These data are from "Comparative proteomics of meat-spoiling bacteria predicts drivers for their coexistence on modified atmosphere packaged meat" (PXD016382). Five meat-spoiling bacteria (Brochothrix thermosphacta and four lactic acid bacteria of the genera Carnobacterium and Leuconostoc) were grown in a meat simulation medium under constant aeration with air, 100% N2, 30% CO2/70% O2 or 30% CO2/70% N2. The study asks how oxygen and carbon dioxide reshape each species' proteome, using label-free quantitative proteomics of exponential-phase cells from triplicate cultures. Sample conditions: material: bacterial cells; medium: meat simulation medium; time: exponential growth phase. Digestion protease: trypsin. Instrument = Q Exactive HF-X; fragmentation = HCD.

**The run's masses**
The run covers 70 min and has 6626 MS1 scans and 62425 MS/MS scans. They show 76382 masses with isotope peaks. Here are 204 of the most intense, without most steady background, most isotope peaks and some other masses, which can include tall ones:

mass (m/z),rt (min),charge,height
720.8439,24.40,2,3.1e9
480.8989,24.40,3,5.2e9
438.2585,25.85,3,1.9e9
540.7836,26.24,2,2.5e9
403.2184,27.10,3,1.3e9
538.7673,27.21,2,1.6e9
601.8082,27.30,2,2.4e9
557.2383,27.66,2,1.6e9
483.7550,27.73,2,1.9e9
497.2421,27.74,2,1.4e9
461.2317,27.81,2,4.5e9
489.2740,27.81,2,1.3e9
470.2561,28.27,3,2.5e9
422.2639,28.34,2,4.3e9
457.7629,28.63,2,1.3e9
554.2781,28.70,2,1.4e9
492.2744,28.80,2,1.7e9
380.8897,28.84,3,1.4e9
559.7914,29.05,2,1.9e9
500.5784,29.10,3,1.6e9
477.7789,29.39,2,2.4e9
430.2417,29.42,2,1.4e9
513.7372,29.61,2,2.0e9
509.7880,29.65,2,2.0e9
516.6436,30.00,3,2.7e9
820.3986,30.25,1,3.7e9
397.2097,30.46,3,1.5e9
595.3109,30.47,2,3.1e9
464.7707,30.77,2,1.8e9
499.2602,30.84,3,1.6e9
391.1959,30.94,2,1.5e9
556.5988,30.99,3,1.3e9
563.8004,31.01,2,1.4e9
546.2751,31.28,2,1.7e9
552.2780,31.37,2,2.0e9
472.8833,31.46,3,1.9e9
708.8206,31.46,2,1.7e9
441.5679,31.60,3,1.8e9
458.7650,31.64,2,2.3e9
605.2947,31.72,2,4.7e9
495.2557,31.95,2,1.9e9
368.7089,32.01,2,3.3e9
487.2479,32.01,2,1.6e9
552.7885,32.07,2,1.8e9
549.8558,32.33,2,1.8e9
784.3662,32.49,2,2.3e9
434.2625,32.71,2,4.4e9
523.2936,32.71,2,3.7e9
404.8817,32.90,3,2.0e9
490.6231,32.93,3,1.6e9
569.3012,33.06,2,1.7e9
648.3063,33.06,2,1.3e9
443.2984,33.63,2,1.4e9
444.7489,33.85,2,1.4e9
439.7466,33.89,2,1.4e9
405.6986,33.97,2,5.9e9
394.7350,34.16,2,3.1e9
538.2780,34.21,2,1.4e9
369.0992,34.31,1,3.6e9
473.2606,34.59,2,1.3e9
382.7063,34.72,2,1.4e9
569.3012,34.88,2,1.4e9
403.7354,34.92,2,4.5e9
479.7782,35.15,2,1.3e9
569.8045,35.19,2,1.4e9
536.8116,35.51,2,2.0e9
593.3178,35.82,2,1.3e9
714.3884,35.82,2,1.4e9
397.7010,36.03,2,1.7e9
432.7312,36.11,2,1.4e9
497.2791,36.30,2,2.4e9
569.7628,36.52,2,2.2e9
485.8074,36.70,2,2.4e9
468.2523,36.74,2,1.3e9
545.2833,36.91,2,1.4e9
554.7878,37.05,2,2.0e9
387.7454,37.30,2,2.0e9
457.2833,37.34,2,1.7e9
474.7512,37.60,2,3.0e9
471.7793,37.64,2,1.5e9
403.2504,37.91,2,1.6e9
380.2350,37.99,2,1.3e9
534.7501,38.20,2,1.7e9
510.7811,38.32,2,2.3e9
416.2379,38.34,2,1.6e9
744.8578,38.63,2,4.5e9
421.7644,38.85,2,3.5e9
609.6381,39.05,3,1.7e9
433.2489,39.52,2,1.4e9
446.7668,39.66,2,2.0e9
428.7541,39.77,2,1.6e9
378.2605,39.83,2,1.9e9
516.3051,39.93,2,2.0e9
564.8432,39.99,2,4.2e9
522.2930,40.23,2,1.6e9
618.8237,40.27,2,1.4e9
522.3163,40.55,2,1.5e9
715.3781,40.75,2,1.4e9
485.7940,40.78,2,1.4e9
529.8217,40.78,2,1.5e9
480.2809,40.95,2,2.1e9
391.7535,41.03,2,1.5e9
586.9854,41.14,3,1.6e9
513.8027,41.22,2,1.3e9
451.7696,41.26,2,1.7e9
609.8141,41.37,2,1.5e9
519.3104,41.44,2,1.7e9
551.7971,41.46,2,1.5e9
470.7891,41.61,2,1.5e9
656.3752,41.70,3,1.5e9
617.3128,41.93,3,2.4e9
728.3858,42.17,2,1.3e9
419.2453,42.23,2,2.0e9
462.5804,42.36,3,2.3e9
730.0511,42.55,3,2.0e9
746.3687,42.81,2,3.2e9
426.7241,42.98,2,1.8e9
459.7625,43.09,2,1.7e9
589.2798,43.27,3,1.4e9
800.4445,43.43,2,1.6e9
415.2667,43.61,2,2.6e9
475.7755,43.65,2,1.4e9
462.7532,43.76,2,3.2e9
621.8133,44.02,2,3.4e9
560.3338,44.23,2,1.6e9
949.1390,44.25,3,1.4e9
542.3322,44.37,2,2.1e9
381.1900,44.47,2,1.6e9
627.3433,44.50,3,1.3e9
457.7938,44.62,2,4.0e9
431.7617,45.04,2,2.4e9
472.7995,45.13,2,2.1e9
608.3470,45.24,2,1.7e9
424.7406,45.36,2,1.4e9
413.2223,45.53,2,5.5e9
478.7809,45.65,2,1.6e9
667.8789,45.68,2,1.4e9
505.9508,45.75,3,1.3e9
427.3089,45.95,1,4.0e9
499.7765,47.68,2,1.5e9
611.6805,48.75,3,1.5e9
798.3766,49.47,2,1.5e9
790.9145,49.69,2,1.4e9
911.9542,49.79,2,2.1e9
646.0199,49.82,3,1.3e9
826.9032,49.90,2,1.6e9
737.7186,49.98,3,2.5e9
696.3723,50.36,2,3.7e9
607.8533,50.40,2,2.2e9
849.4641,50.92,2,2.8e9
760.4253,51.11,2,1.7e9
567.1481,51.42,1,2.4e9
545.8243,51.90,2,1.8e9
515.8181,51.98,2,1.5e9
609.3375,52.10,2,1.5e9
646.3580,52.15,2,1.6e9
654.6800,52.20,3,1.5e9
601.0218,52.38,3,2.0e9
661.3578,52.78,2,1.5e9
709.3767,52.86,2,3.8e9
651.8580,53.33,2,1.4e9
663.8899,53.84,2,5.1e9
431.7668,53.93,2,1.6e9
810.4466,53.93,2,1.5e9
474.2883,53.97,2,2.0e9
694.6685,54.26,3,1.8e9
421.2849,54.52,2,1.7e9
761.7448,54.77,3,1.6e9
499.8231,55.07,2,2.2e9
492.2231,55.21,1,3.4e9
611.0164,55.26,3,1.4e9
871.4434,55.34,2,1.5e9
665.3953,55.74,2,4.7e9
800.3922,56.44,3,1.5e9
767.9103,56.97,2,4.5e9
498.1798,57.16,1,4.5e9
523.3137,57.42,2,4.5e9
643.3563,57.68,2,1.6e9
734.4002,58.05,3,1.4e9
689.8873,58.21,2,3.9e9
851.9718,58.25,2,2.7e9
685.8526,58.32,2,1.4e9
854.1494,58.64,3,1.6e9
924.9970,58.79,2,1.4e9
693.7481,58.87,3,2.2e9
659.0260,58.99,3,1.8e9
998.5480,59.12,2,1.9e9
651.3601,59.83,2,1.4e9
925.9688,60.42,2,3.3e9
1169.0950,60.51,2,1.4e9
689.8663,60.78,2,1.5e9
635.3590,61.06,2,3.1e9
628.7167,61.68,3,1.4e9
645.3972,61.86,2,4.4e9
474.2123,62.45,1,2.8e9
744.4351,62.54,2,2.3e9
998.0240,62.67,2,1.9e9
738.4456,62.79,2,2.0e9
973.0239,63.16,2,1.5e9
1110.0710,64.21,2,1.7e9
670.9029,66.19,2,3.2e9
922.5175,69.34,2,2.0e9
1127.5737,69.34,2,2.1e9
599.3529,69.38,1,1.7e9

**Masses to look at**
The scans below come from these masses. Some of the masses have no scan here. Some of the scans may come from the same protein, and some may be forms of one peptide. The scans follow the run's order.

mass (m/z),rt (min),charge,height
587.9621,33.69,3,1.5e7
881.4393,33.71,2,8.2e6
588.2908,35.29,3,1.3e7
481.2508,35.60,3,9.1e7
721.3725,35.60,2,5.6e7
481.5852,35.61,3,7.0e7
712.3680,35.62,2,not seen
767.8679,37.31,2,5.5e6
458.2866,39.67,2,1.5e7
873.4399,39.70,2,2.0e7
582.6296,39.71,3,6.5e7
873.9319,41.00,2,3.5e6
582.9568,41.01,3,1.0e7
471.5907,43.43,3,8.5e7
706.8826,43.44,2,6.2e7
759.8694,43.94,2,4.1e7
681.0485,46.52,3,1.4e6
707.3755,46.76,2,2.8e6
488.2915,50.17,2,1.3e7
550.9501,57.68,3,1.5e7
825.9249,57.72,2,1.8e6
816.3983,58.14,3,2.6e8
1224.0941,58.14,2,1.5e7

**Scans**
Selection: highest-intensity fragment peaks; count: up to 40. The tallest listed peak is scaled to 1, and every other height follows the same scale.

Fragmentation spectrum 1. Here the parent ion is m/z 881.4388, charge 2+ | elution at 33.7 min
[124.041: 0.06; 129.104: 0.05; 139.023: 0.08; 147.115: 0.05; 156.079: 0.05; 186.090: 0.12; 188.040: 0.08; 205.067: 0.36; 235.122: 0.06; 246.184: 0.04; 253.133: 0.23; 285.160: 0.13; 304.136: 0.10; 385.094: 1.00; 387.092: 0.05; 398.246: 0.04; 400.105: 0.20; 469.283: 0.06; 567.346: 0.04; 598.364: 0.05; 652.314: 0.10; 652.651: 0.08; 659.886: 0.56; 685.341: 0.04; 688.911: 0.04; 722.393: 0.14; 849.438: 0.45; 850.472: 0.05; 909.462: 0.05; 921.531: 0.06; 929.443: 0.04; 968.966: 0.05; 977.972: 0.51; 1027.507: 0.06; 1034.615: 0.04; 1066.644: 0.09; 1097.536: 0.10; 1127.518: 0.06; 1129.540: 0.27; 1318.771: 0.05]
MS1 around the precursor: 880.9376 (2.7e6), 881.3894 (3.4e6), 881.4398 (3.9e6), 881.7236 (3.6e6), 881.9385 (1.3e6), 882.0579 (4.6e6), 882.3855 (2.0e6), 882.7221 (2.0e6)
Interpretation: ARENGENIQDEM[Oxidation]LVK [tentative, 60%]
Protein: ATP synthase subunit b (atpF, A0AAW9JYK0), if the peptide is right
Annotated peaks:
1127.52: b10
147.12: y1
246.18: y2

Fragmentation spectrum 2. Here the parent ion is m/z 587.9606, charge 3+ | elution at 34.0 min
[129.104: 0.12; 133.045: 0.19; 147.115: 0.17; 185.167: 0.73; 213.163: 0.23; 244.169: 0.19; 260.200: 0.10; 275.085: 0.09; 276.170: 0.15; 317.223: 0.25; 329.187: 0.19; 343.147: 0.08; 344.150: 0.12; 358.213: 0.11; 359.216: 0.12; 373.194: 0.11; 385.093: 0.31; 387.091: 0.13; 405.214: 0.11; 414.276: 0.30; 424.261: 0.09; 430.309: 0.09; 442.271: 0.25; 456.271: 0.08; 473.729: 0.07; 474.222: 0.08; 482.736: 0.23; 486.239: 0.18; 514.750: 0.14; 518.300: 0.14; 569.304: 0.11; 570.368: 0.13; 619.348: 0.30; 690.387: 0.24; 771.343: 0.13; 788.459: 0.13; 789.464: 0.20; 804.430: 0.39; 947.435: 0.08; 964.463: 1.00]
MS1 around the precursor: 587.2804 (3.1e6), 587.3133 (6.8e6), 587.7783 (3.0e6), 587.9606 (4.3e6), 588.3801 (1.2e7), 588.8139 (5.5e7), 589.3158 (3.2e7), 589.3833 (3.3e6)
Interpretation: ARENGENIQDEM[Oxidation]LVK [tentative, 60%]
Protein: ATP synthase subunit b (atpF, A0AAW9JYK0), if the peptide is right
Annotated peaks:
329.19: a3
147.12: y1
771.34: b7

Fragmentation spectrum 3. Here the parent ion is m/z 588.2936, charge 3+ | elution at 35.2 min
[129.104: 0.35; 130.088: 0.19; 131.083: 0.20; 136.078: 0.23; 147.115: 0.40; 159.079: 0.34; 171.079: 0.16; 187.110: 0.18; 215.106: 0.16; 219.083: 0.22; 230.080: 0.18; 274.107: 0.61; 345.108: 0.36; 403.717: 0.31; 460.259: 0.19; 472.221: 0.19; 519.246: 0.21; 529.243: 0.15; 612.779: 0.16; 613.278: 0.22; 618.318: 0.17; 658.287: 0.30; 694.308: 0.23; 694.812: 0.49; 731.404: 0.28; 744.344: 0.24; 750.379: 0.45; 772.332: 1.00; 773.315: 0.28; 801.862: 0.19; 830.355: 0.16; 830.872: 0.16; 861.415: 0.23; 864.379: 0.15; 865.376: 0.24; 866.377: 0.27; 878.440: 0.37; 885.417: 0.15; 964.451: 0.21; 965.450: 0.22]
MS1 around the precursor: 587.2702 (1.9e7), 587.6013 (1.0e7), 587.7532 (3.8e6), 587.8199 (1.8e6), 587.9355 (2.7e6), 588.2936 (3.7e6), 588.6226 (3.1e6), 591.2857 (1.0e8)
Interpretation: AREN[Deamidated]GENIQDEM[Oxidation]LVK [fairly confident, 85%]
Protein: ATP synthase subunit b (atpF, A0AAW9JYK0)
Annotated peaks:
772.33: b7
750.38: y6
147.12: y1
878.44: y7
129.10: y1-18
658.29: b6
861.42: y7-17
472.22: b4
130.09: y1-17
618.32: y5-17
529.24: b5
885.42: b8

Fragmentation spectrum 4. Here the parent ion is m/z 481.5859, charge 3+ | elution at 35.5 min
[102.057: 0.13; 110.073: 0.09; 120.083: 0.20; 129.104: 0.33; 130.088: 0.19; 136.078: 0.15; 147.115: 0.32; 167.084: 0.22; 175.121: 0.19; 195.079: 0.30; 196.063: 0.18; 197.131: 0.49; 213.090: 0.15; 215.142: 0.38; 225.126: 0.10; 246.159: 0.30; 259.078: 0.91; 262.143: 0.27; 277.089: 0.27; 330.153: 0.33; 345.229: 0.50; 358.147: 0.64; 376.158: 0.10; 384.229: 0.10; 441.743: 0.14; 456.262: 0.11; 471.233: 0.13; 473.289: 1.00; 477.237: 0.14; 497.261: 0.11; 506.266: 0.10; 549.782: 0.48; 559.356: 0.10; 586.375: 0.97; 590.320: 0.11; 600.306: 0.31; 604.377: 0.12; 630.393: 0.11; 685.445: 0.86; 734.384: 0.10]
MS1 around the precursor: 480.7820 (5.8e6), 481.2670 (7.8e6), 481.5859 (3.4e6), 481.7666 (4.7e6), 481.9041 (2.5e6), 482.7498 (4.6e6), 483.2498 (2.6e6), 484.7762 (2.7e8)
Interpretation: ELTSEDHAALIDK picked at isotope +1 [confident, 99%]
Protein: ATP synthase subunit b (atpF, A0AAW9JYK0)
Annotated peaks:
549.78: y10^2+
215.14: a2
129.10: y1-18
147.12: y1
600.31: y11^2+
262.14: y2
130.09: y1-17
441.74: y8^2+
102.06: a1
630.39: y6
497.26: y9-18^2+
384.23: y7^2+
225.13: b2-18
506.27: y9^2+
559.36: y5
110.07: immonium H

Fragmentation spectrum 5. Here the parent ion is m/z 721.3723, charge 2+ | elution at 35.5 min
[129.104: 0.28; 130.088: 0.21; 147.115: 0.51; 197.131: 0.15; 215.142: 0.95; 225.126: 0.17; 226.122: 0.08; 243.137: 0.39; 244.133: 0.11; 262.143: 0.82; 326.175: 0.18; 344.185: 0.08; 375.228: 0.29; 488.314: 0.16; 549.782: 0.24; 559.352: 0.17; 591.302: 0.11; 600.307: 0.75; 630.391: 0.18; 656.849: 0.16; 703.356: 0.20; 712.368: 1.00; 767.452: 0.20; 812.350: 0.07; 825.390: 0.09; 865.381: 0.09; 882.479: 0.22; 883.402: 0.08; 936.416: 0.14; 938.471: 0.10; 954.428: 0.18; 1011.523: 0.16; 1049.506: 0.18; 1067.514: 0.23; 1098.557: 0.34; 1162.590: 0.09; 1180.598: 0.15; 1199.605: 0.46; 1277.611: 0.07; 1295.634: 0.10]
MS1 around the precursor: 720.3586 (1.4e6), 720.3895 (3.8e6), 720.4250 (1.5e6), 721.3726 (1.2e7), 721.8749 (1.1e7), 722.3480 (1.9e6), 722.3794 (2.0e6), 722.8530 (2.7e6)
Interpretation: ELTSEDHAALIDK [confident, 99%]
Protein: ATP synthase subunit b (atpF, A0AAW9JYK0)
Annotated peaks:
712.37: p-18^2+
215.14: a2
262.14: y2
600.31: y11^2+
147.12: y1
1199.61: y11
243.14: b2
1098.56: y10
375.23: y3
129.10: y1-18
549.78: y10^2+
1067.51: b10
882.48: y8
130.09: y1-17
767.45: y7
630.39: y6
326.18: b3-18
954.43: b9
1049.51: b10-18
559.35: y5
225.13: b2-18
488.31: y4
656.85: y12^2+
1011.52: y9
1180.60: b11
936.42: b9-18
244.13: y2-18
591.30: y11-18^2+
1295.63: b12
1162.59: b11-18
865.38: b8-18
344.19: b3
1277.61: b12-18
812.35: b7

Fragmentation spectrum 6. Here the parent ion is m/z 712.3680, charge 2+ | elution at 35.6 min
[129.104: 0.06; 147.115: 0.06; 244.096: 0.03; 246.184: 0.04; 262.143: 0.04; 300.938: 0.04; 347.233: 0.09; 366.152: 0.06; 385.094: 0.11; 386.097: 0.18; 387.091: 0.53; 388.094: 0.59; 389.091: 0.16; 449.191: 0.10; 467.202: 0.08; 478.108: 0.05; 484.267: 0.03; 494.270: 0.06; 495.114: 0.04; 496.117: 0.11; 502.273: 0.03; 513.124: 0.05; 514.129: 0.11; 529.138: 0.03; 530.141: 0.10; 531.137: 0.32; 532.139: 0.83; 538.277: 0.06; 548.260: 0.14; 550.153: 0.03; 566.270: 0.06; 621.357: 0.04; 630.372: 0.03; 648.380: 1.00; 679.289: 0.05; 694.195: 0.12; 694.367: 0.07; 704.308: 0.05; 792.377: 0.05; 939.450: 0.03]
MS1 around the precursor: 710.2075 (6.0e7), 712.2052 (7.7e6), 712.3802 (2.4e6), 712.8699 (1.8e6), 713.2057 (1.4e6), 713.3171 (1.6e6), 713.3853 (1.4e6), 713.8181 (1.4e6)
Interpretation: no peptide assigned

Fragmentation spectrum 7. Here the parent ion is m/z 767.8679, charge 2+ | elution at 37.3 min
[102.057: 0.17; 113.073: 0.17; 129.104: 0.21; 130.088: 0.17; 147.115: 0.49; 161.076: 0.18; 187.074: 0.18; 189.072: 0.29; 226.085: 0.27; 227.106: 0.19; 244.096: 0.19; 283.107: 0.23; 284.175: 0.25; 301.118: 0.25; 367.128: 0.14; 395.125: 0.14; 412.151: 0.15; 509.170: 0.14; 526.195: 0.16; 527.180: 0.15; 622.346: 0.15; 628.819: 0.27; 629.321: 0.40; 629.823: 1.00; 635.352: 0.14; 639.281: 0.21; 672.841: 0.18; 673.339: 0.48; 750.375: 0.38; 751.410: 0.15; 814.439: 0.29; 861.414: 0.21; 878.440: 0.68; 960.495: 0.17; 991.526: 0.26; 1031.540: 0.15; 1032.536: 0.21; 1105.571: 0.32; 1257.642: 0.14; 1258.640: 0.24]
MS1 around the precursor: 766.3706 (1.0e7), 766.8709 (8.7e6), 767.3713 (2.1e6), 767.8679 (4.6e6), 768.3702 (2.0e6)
Against scan 3, the neutral mass is about 228.14 Da lighter. Shared peaks include scan 3's y1, y6 and y7.
Interpretation: ENGENIQDEM[Oxidation]LVK [confident, 99%]
Protein: ATP synthase subunit b (atpF, A0AAW9JYK0)
Annotated peaks:
878.44: y7
147.12: y1
750.38: y6
1105.57: y9
814.44: y7-64
226.09: b2-18
991.53: y8
301.12: b3
283.11: b3-18
639.28: b6-18
129.10: y1-18
861.41: y7-17
244.10: b2
187.07: int GE
102.06: a1
130.09: y1-17
526.20: b5-18
412.15: b4-18
527.18: b5-17
635.35: y5

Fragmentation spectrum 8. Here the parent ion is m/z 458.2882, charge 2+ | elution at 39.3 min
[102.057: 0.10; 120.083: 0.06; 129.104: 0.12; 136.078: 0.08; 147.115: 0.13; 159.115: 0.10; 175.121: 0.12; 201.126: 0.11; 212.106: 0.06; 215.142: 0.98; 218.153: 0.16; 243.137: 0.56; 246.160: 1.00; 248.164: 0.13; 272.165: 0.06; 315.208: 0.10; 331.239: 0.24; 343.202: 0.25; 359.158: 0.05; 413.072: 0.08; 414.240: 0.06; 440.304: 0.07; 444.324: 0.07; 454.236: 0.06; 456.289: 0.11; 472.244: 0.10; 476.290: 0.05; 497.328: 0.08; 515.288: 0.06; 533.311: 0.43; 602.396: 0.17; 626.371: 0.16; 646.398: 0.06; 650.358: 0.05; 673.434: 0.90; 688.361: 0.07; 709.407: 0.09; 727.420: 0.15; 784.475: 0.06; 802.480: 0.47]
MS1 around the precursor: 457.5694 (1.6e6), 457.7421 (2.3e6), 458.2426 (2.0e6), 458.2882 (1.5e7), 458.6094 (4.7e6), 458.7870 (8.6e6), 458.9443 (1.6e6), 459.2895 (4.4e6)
Interpretation: IEASAIIAK [fairly confident, 90%]
Protein: ATP synthase subunit b (atpF, A0AAW9JYK0)
Annotated peaks:
215.14: a2
673.43: y7
243.14: b2
802.48: y8
343.20: int ASAI
331.24: y3
602.40: y6
218.15: y2
147.12: y1
129.10: y1-18
201.13: y2-17
102.06: immonium E
472.24: b5
444.32: y4
784.48: y8-18
454.24: b5-18
272.17: int SAI
359.16: int EASA
Probably co-isolated: RVALGETIGTTVR [z=3] - y1 175.12, b4 440.30, y4 476.29, b5 497.33, y5 533.31, b6 626.37, y6 646.40, b7 727.42

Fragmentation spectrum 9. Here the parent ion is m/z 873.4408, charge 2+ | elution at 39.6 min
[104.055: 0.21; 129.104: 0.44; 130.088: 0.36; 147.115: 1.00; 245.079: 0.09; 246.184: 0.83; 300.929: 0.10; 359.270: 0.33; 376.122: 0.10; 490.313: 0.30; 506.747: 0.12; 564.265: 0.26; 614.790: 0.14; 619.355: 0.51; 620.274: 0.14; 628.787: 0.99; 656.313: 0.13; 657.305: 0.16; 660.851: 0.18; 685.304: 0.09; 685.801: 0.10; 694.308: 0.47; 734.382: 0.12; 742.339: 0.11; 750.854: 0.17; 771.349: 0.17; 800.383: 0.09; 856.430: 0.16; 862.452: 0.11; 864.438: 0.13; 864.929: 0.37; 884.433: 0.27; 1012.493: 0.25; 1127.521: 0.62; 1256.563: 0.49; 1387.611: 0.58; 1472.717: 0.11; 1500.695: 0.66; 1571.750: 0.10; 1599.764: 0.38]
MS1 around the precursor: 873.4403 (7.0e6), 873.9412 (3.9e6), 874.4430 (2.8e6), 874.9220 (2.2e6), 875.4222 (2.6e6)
Interpretation: ARENGENIQDEMLVK [confident, 99%]
Protein: ATP synthase subunit b (atpF, A0AAW9JYK0)
Annotated peaks:
147.12: y1
628.79: b11^2+
246.18: y2
1500.70: b13
1127.52: b10
1387.61: b12
619.36: y5
1256.56: b11
694.31: b12^2+
129.10: y1-18
1599.76: b14
864.93: p-17^2+
130.09: y1-17
359.27: y3
490.31: y4
884.43: b8
564.27: b10^2+
1012.49: b9
104.06: immonium M
750.85: b13^2+
771.35: b7
657.31: b6
620.27: b11-17^2+
864.44: p-18^2+
506.75: b9^2+
734.38: y6
862.45: y7
742.34: b13-17^2+
685.80: b12-17^2+
376.12: int DEM
800.38: b14^2+
685.30: b12-18^2+
245.08: int DE

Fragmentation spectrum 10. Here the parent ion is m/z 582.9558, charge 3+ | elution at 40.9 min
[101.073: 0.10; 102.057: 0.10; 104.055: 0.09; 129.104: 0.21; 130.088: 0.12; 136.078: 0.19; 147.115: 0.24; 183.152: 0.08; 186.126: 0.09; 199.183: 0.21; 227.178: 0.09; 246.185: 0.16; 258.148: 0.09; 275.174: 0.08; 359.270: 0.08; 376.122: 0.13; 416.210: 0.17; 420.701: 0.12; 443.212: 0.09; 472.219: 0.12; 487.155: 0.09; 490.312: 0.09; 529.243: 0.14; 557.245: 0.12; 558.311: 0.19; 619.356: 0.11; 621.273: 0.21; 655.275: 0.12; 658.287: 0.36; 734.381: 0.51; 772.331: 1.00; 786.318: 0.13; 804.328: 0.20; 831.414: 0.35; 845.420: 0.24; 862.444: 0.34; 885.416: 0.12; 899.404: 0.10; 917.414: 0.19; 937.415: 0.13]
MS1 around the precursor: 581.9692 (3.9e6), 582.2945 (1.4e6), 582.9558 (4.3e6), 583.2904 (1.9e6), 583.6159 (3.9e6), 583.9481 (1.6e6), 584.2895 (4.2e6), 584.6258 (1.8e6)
Relative to scan 9, the neutral mass is about 0.98 Da heavier. The peaks in common include that scan's y1, y2, y3, y4, y5, y6 and y7. Moved by the same mass: that scan's b6 to 658.29, b7 to 772.33, b8 to 885.42.
Interpretation: AREN[Deamidated]GENIQDEMLVK [fairly confident, 95%]
Protein: ATP synthase subunit b (atpF, A0AAW9JYK0)
Annotated peaks:
772.33: b7
734.38: y6
658.29: b6
862.44: y7
845.42: y7-17
147.12: y1
129.10: y1-18
246.19: y2
529.24: b5
376.12: int DEM
472.22: b4
130.09: y1-17
885.42: b8
619.36: y5
101.07: immonium Q
102.06: immonium E
104.06: immonium M
443.21: b8^2+
490.31: y4
359.27: y3

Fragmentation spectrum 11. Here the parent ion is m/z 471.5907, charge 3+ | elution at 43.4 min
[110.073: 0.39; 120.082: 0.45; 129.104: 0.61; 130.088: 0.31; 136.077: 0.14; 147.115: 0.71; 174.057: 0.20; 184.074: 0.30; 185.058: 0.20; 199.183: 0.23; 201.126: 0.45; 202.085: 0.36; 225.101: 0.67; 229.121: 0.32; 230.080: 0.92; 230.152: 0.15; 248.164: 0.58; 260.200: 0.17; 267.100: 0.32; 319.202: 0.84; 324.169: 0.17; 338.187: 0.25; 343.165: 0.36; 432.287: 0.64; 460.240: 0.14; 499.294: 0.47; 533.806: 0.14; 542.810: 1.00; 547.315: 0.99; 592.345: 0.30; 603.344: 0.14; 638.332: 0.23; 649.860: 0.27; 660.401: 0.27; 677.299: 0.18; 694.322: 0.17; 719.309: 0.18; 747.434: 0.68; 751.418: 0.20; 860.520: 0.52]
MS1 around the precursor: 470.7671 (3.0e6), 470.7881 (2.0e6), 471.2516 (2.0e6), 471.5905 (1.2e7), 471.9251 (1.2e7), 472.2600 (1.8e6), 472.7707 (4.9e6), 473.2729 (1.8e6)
Interpretation: NDVSHLSIDIATK [confident, 99%]
Protein: ATP synthase subunit b (atpF, A0AAW9JYK0)
Annotated peaks:
542.81: y10^2+
547.32: y5
230.08: b2
319.20: y3
147.12: y1
747.43: y7
225.10: int SH
432.29: y4
129.10: y1-18
248.16: y2
860.52: y8
499.29: y9^2+
201.13: int LS
110.07: immonium H
202.09: a2
229.12: int ID
130.09: y1-17
592.35: y11^2+
649.86: y12^2+
660.40: y6
338.19: int SHL
324.17: int VSH
230.15: y2-18
533.81: y10-18^2+

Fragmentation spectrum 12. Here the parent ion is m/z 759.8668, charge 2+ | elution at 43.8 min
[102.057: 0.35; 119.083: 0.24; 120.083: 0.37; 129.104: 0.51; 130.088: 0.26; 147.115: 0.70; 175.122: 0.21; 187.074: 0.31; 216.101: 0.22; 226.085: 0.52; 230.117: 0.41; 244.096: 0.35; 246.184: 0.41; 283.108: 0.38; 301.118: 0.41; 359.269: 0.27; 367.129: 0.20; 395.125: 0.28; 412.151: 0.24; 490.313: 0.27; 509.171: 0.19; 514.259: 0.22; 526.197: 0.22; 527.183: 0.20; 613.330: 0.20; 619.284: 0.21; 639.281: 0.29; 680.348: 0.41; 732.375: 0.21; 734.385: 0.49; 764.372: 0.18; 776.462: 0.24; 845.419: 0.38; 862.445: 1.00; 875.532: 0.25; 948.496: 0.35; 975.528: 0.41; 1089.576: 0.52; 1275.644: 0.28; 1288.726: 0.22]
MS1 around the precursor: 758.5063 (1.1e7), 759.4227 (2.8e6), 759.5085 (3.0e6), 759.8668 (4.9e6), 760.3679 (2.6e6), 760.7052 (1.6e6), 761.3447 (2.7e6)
Against scan 7, the neutral mass is about 16.00 Da lighter. The peaks in common include that scan's b2, b3 and y1. Shifted by that mass: that scan's y6 to 734.39, y7 to 862.45, y8 to 975.53, y9 to 1089.58.
Interpretation: ENGENIQDEMLVK [confident, 99%]
Protein: ATP synthase subunit b (atpF, A0AAW9JYK0)
Annotated peaks:
862.45: y7
147.12: y1
226.09: b2-18
1089.58: y9
129.10: y1-18
734.39: y6
246.18: y2
975.53: y8
301.12: b3
283.11: b3-18
845.42: y7-17
244.10: b2
102.06: a1
187.07: int GE
639.28: b6-18
1275.64: y11
359.27: y3
490.31: y4
130.09: y1-17
412.15: b4-18
216.10: a2
526.20: b5-18
527.18: b5-17

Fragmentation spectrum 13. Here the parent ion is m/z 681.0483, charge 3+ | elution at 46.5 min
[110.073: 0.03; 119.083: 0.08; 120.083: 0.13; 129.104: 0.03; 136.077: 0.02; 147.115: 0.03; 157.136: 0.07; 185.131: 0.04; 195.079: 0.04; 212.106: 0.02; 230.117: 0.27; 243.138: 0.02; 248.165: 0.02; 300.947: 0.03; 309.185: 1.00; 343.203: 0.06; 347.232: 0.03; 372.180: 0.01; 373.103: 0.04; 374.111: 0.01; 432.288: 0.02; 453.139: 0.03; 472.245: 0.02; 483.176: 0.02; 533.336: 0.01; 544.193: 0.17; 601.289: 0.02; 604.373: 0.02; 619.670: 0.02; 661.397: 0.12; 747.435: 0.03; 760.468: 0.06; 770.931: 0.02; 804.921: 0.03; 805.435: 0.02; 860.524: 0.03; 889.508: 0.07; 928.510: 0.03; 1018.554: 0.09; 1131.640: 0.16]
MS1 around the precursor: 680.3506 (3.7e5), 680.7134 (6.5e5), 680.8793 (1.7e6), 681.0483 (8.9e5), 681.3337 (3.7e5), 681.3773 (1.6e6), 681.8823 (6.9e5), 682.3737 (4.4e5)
Interpretation: AIESVKNDVSHLSIDIATK picked at isotope +1 [fairly confident, 90%]
Protein: ATP synthase subunit b (atpF, A0AAW9JYK0)
Annotated peaks:
157.14: a2
185.13: b2
747.44: y7
129.10: y1-18
147.12: y1
110.07: immonium H
928.51: y17^2+
860.52: y8
804.92: b15^2+
770.93: y14^2+
248.17: y2
432.29: y4

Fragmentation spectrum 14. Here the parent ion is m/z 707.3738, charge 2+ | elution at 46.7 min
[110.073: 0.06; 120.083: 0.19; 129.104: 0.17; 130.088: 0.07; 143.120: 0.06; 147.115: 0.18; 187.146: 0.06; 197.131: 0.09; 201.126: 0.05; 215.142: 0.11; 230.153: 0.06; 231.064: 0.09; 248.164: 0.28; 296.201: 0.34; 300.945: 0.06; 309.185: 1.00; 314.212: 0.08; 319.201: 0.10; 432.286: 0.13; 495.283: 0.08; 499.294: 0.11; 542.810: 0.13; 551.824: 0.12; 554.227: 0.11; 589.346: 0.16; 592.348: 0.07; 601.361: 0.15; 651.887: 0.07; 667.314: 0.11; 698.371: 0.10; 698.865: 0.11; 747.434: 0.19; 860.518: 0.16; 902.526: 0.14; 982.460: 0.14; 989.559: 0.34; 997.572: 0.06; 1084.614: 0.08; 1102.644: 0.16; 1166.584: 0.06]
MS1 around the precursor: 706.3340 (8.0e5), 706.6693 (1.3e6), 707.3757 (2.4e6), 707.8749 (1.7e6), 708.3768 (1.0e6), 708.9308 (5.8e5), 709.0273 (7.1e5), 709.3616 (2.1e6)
Relative to scan 11, this peptide measures about 0.98 Da heavier. Shared peaks include that scan's y2, y3, y4, y7, y8, y9^2+, y10^2+ and y11^2+. Shifted by that mass: that scan's b2 to 231.06.
Interpretation: N[Deamidated]DVSHLSIDIATK [confident, 98%]
Protein: ATP synthase subunit b (atpF, A0AAW9JYK0)
Annotated peaks:
296.20: int LSI-18
248.16: y2
747.43: y7
147.12: y1
129.10: y1-18
860.52: y8
982.46: b9
432.29: y4
542.81: y10^2+
667.31: b6
698.87: p-17^2+
499.29: y9^2+
554.23: b5
698.37: p-18^2+
319.20: y3
231.06: b2
1084.61: y10
314.21: int LSI
592.35: y11^2+
130.09: y1-17
997.57: y9
230.15: y2-18
1166.58: b11
110.07: immonium H

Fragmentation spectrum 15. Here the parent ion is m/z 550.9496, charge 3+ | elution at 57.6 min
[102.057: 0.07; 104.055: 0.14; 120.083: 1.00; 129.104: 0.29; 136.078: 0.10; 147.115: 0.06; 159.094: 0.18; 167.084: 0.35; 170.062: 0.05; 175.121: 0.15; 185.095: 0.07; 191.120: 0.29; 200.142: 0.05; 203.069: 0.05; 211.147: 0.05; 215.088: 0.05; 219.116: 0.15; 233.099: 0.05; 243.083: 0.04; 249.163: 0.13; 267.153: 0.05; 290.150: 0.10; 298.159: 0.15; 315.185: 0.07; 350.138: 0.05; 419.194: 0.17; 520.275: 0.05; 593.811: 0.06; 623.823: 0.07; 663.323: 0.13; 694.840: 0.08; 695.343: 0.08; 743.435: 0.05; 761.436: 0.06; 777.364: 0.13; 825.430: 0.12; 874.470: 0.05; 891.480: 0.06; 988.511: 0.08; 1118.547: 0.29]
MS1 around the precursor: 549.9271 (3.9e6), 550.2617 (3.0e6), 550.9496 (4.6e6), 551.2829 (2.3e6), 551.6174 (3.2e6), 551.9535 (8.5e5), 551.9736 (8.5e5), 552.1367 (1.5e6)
Interpretation: FAWKPLMNIMEDR [confident, 99%]
Protein: ATP synthase subunit b (atpF, A0AAW9JYK0)
Annotated peaks:
120.08: immonium F
191.12: a2
1118.55: y9
159.09: immonium W
419.19: y3
175.12: y1
219.12: b2
104.06: immonium M
777.36: y6
663.32: y5
290.15: y2
988.51: b8
102.06: immonium E
623.82: y10^2+
315.19: int WK
743.44: b6
874.47: b7
267.15: b4^2+
211.15: int PL

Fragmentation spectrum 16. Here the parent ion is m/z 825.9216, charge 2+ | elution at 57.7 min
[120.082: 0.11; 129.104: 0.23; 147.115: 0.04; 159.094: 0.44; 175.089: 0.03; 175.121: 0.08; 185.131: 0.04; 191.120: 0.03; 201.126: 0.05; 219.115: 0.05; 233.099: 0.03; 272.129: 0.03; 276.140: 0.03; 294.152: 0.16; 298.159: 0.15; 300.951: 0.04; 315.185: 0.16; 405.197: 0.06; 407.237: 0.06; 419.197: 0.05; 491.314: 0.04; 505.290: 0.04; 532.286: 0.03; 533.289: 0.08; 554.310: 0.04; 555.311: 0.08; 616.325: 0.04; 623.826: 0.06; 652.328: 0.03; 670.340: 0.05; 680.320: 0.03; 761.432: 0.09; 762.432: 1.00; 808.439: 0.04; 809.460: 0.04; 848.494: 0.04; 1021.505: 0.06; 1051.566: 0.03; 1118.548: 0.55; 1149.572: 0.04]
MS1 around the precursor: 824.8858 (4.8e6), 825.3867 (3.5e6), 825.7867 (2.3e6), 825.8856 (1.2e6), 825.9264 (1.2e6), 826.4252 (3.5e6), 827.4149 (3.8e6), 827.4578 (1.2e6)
The same neutral mass as scan 15, in a different charge state and at about the same time. Shared peaks include that scan's b2, y1, y3, y9 and y10^2+.
Interpretation: FAWKPLMNIMEDR [fairly confident, 90%]
Protein: ATP synthase subunit b (atpF, A0AAW9JYK0)
Annotated peaks:
1118.55: y9
159.09: immonium W
120.08: immonium F
175.12: y1
533.29: b4
623.83: y10^2+
405.20: b3
219.12: b2
419.20: y3
191.12: a2

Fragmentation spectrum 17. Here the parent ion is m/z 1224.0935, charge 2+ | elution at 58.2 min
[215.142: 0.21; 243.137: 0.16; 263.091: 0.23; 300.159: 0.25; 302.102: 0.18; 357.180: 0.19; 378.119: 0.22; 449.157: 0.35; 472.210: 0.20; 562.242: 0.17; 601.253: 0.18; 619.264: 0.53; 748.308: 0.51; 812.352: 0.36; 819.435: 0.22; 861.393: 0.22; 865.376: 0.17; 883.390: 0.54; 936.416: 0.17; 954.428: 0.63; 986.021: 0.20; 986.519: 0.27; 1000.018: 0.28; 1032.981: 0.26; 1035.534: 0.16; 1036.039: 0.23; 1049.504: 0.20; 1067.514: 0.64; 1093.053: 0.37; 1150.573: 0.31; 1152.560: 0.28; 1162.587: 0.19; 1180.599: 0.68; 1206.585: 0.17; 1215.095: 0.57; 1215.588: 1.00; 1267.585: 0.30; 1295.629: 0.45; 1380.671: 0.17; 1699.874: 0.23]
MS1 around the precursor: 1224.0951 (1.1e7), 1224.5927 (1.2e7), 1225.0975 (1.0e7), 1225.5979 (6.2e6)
Relative to scan 5, the neutral mass is about 1005.44 Da heavier. The peaks in common include scan 5's b2, b7, b9, b10, b11 and b12. Moved by the same mass: scan 5's y1 to 1152.56 (y10 here), y2 to 1267.59 (y11 here), y3 to 1380.67 (y12 here).
Interpretation: ELTSEDHAALIDKYIEGLADDE [confident, 99%]
Protein: ATP synthase subunit b (atpF, A0AAW9JYK0)
Annotated peaks:
1215.59: p-17^2+
1180.60: b11
1067.51: b10
954.43: b9
1215.10: p-18^2+
883.39: b8
619.26: y6
748.31: y7
1295.63: b12
1093.05: b20^2+
812.35: b7
449.16: y4
1150.57: b21^2+
1267.59: y11
1000.02: b18^2+
1152.56: y10
300.16: int IEG
1036.04: b19^2+ M+1
1699.87: b15
263.09: y2
861.39: y8
378.12: y3
215.14: a2
1049.50: b10-18
1162.59: b11-18
357.18: int GLAD
601.25: y6-18
302.10: int ADD
562.24: y5
865.38: b8-18
936.42: b9-18
1380.67: y12
1035.53: b19^2+
243.14: b2

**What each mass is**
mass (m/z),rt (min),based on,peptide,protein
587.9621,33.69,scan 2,ARENGENIQDEM[Oxidation]LVK (uncertain),"atpF, if the peptide is right"
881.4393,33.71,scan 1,ARENGENIQDEM[Oxidation]LVK (uncertain),"atpF, if the peptide is right"
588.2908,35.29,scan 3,AREN[Deamidated]GENIQDEM[Oxidation]LVK,atpF
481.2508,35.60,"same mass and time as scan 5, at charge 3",ELTSEDHAALIDK,atpF
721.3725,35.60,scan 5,ELTSEDHAALIDK,atpF
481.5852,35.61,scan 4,ELTSEDHAALIDK picked at isotope +1,atpF
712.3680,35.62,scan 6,no label,-
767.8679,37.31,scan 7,ENGENIQDEM[Oxidation]LVK,atpF
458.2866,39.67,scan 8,IEASAIIAK,atpF
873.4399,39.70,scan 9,ARENGENIQDEMLVK,atpF
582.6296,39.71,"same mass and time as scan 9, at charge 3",ARENGENIQDEMLVK,atpF
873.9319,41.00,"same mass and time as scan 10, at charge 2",AREN[Deamidated]GENIQDEMLVK,atpF
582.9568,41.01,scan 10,AREN[Deamidated]GENIQDEMLVK,atpF
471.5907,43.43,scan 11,NDVSHLSIDIATK,atpF
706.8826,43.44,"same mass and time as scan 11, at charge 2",NDVSHLSIDIATK,atpF
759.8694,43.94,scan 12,ENGENIQDEMLVK,atpF
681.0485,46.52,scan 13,AIESVKNDVSHLSIDIATK picked at isotope +1,atpF
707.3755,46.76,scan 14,N[Deamidated]DVSHLSIDIATK,atpF
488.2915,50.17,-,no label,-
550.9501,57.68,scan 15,FAWKPLMNIMEDR,atpF
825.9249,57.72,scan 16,FAWKPLMNIMEDR,atpF
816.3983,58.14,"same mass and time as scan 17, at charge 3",ELTSEDHAALIDKYIEGLADDE,atpF
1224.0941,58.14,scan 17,ELTSEDHAALIDKYIEGLADDE,atpF

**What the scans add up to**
- Scans 3, 4, 5, 7, 8, 9, 10, 11, 12, 13, 14, 15, 16 and 17: 8 peptides of ATP synthase subunit b (atpF, A0AAW9JYK0). These scans cover residues 32-44, 78-101, 124-142 and 147-168 of its 168 residues. Scans 1 and 2 may belong here too.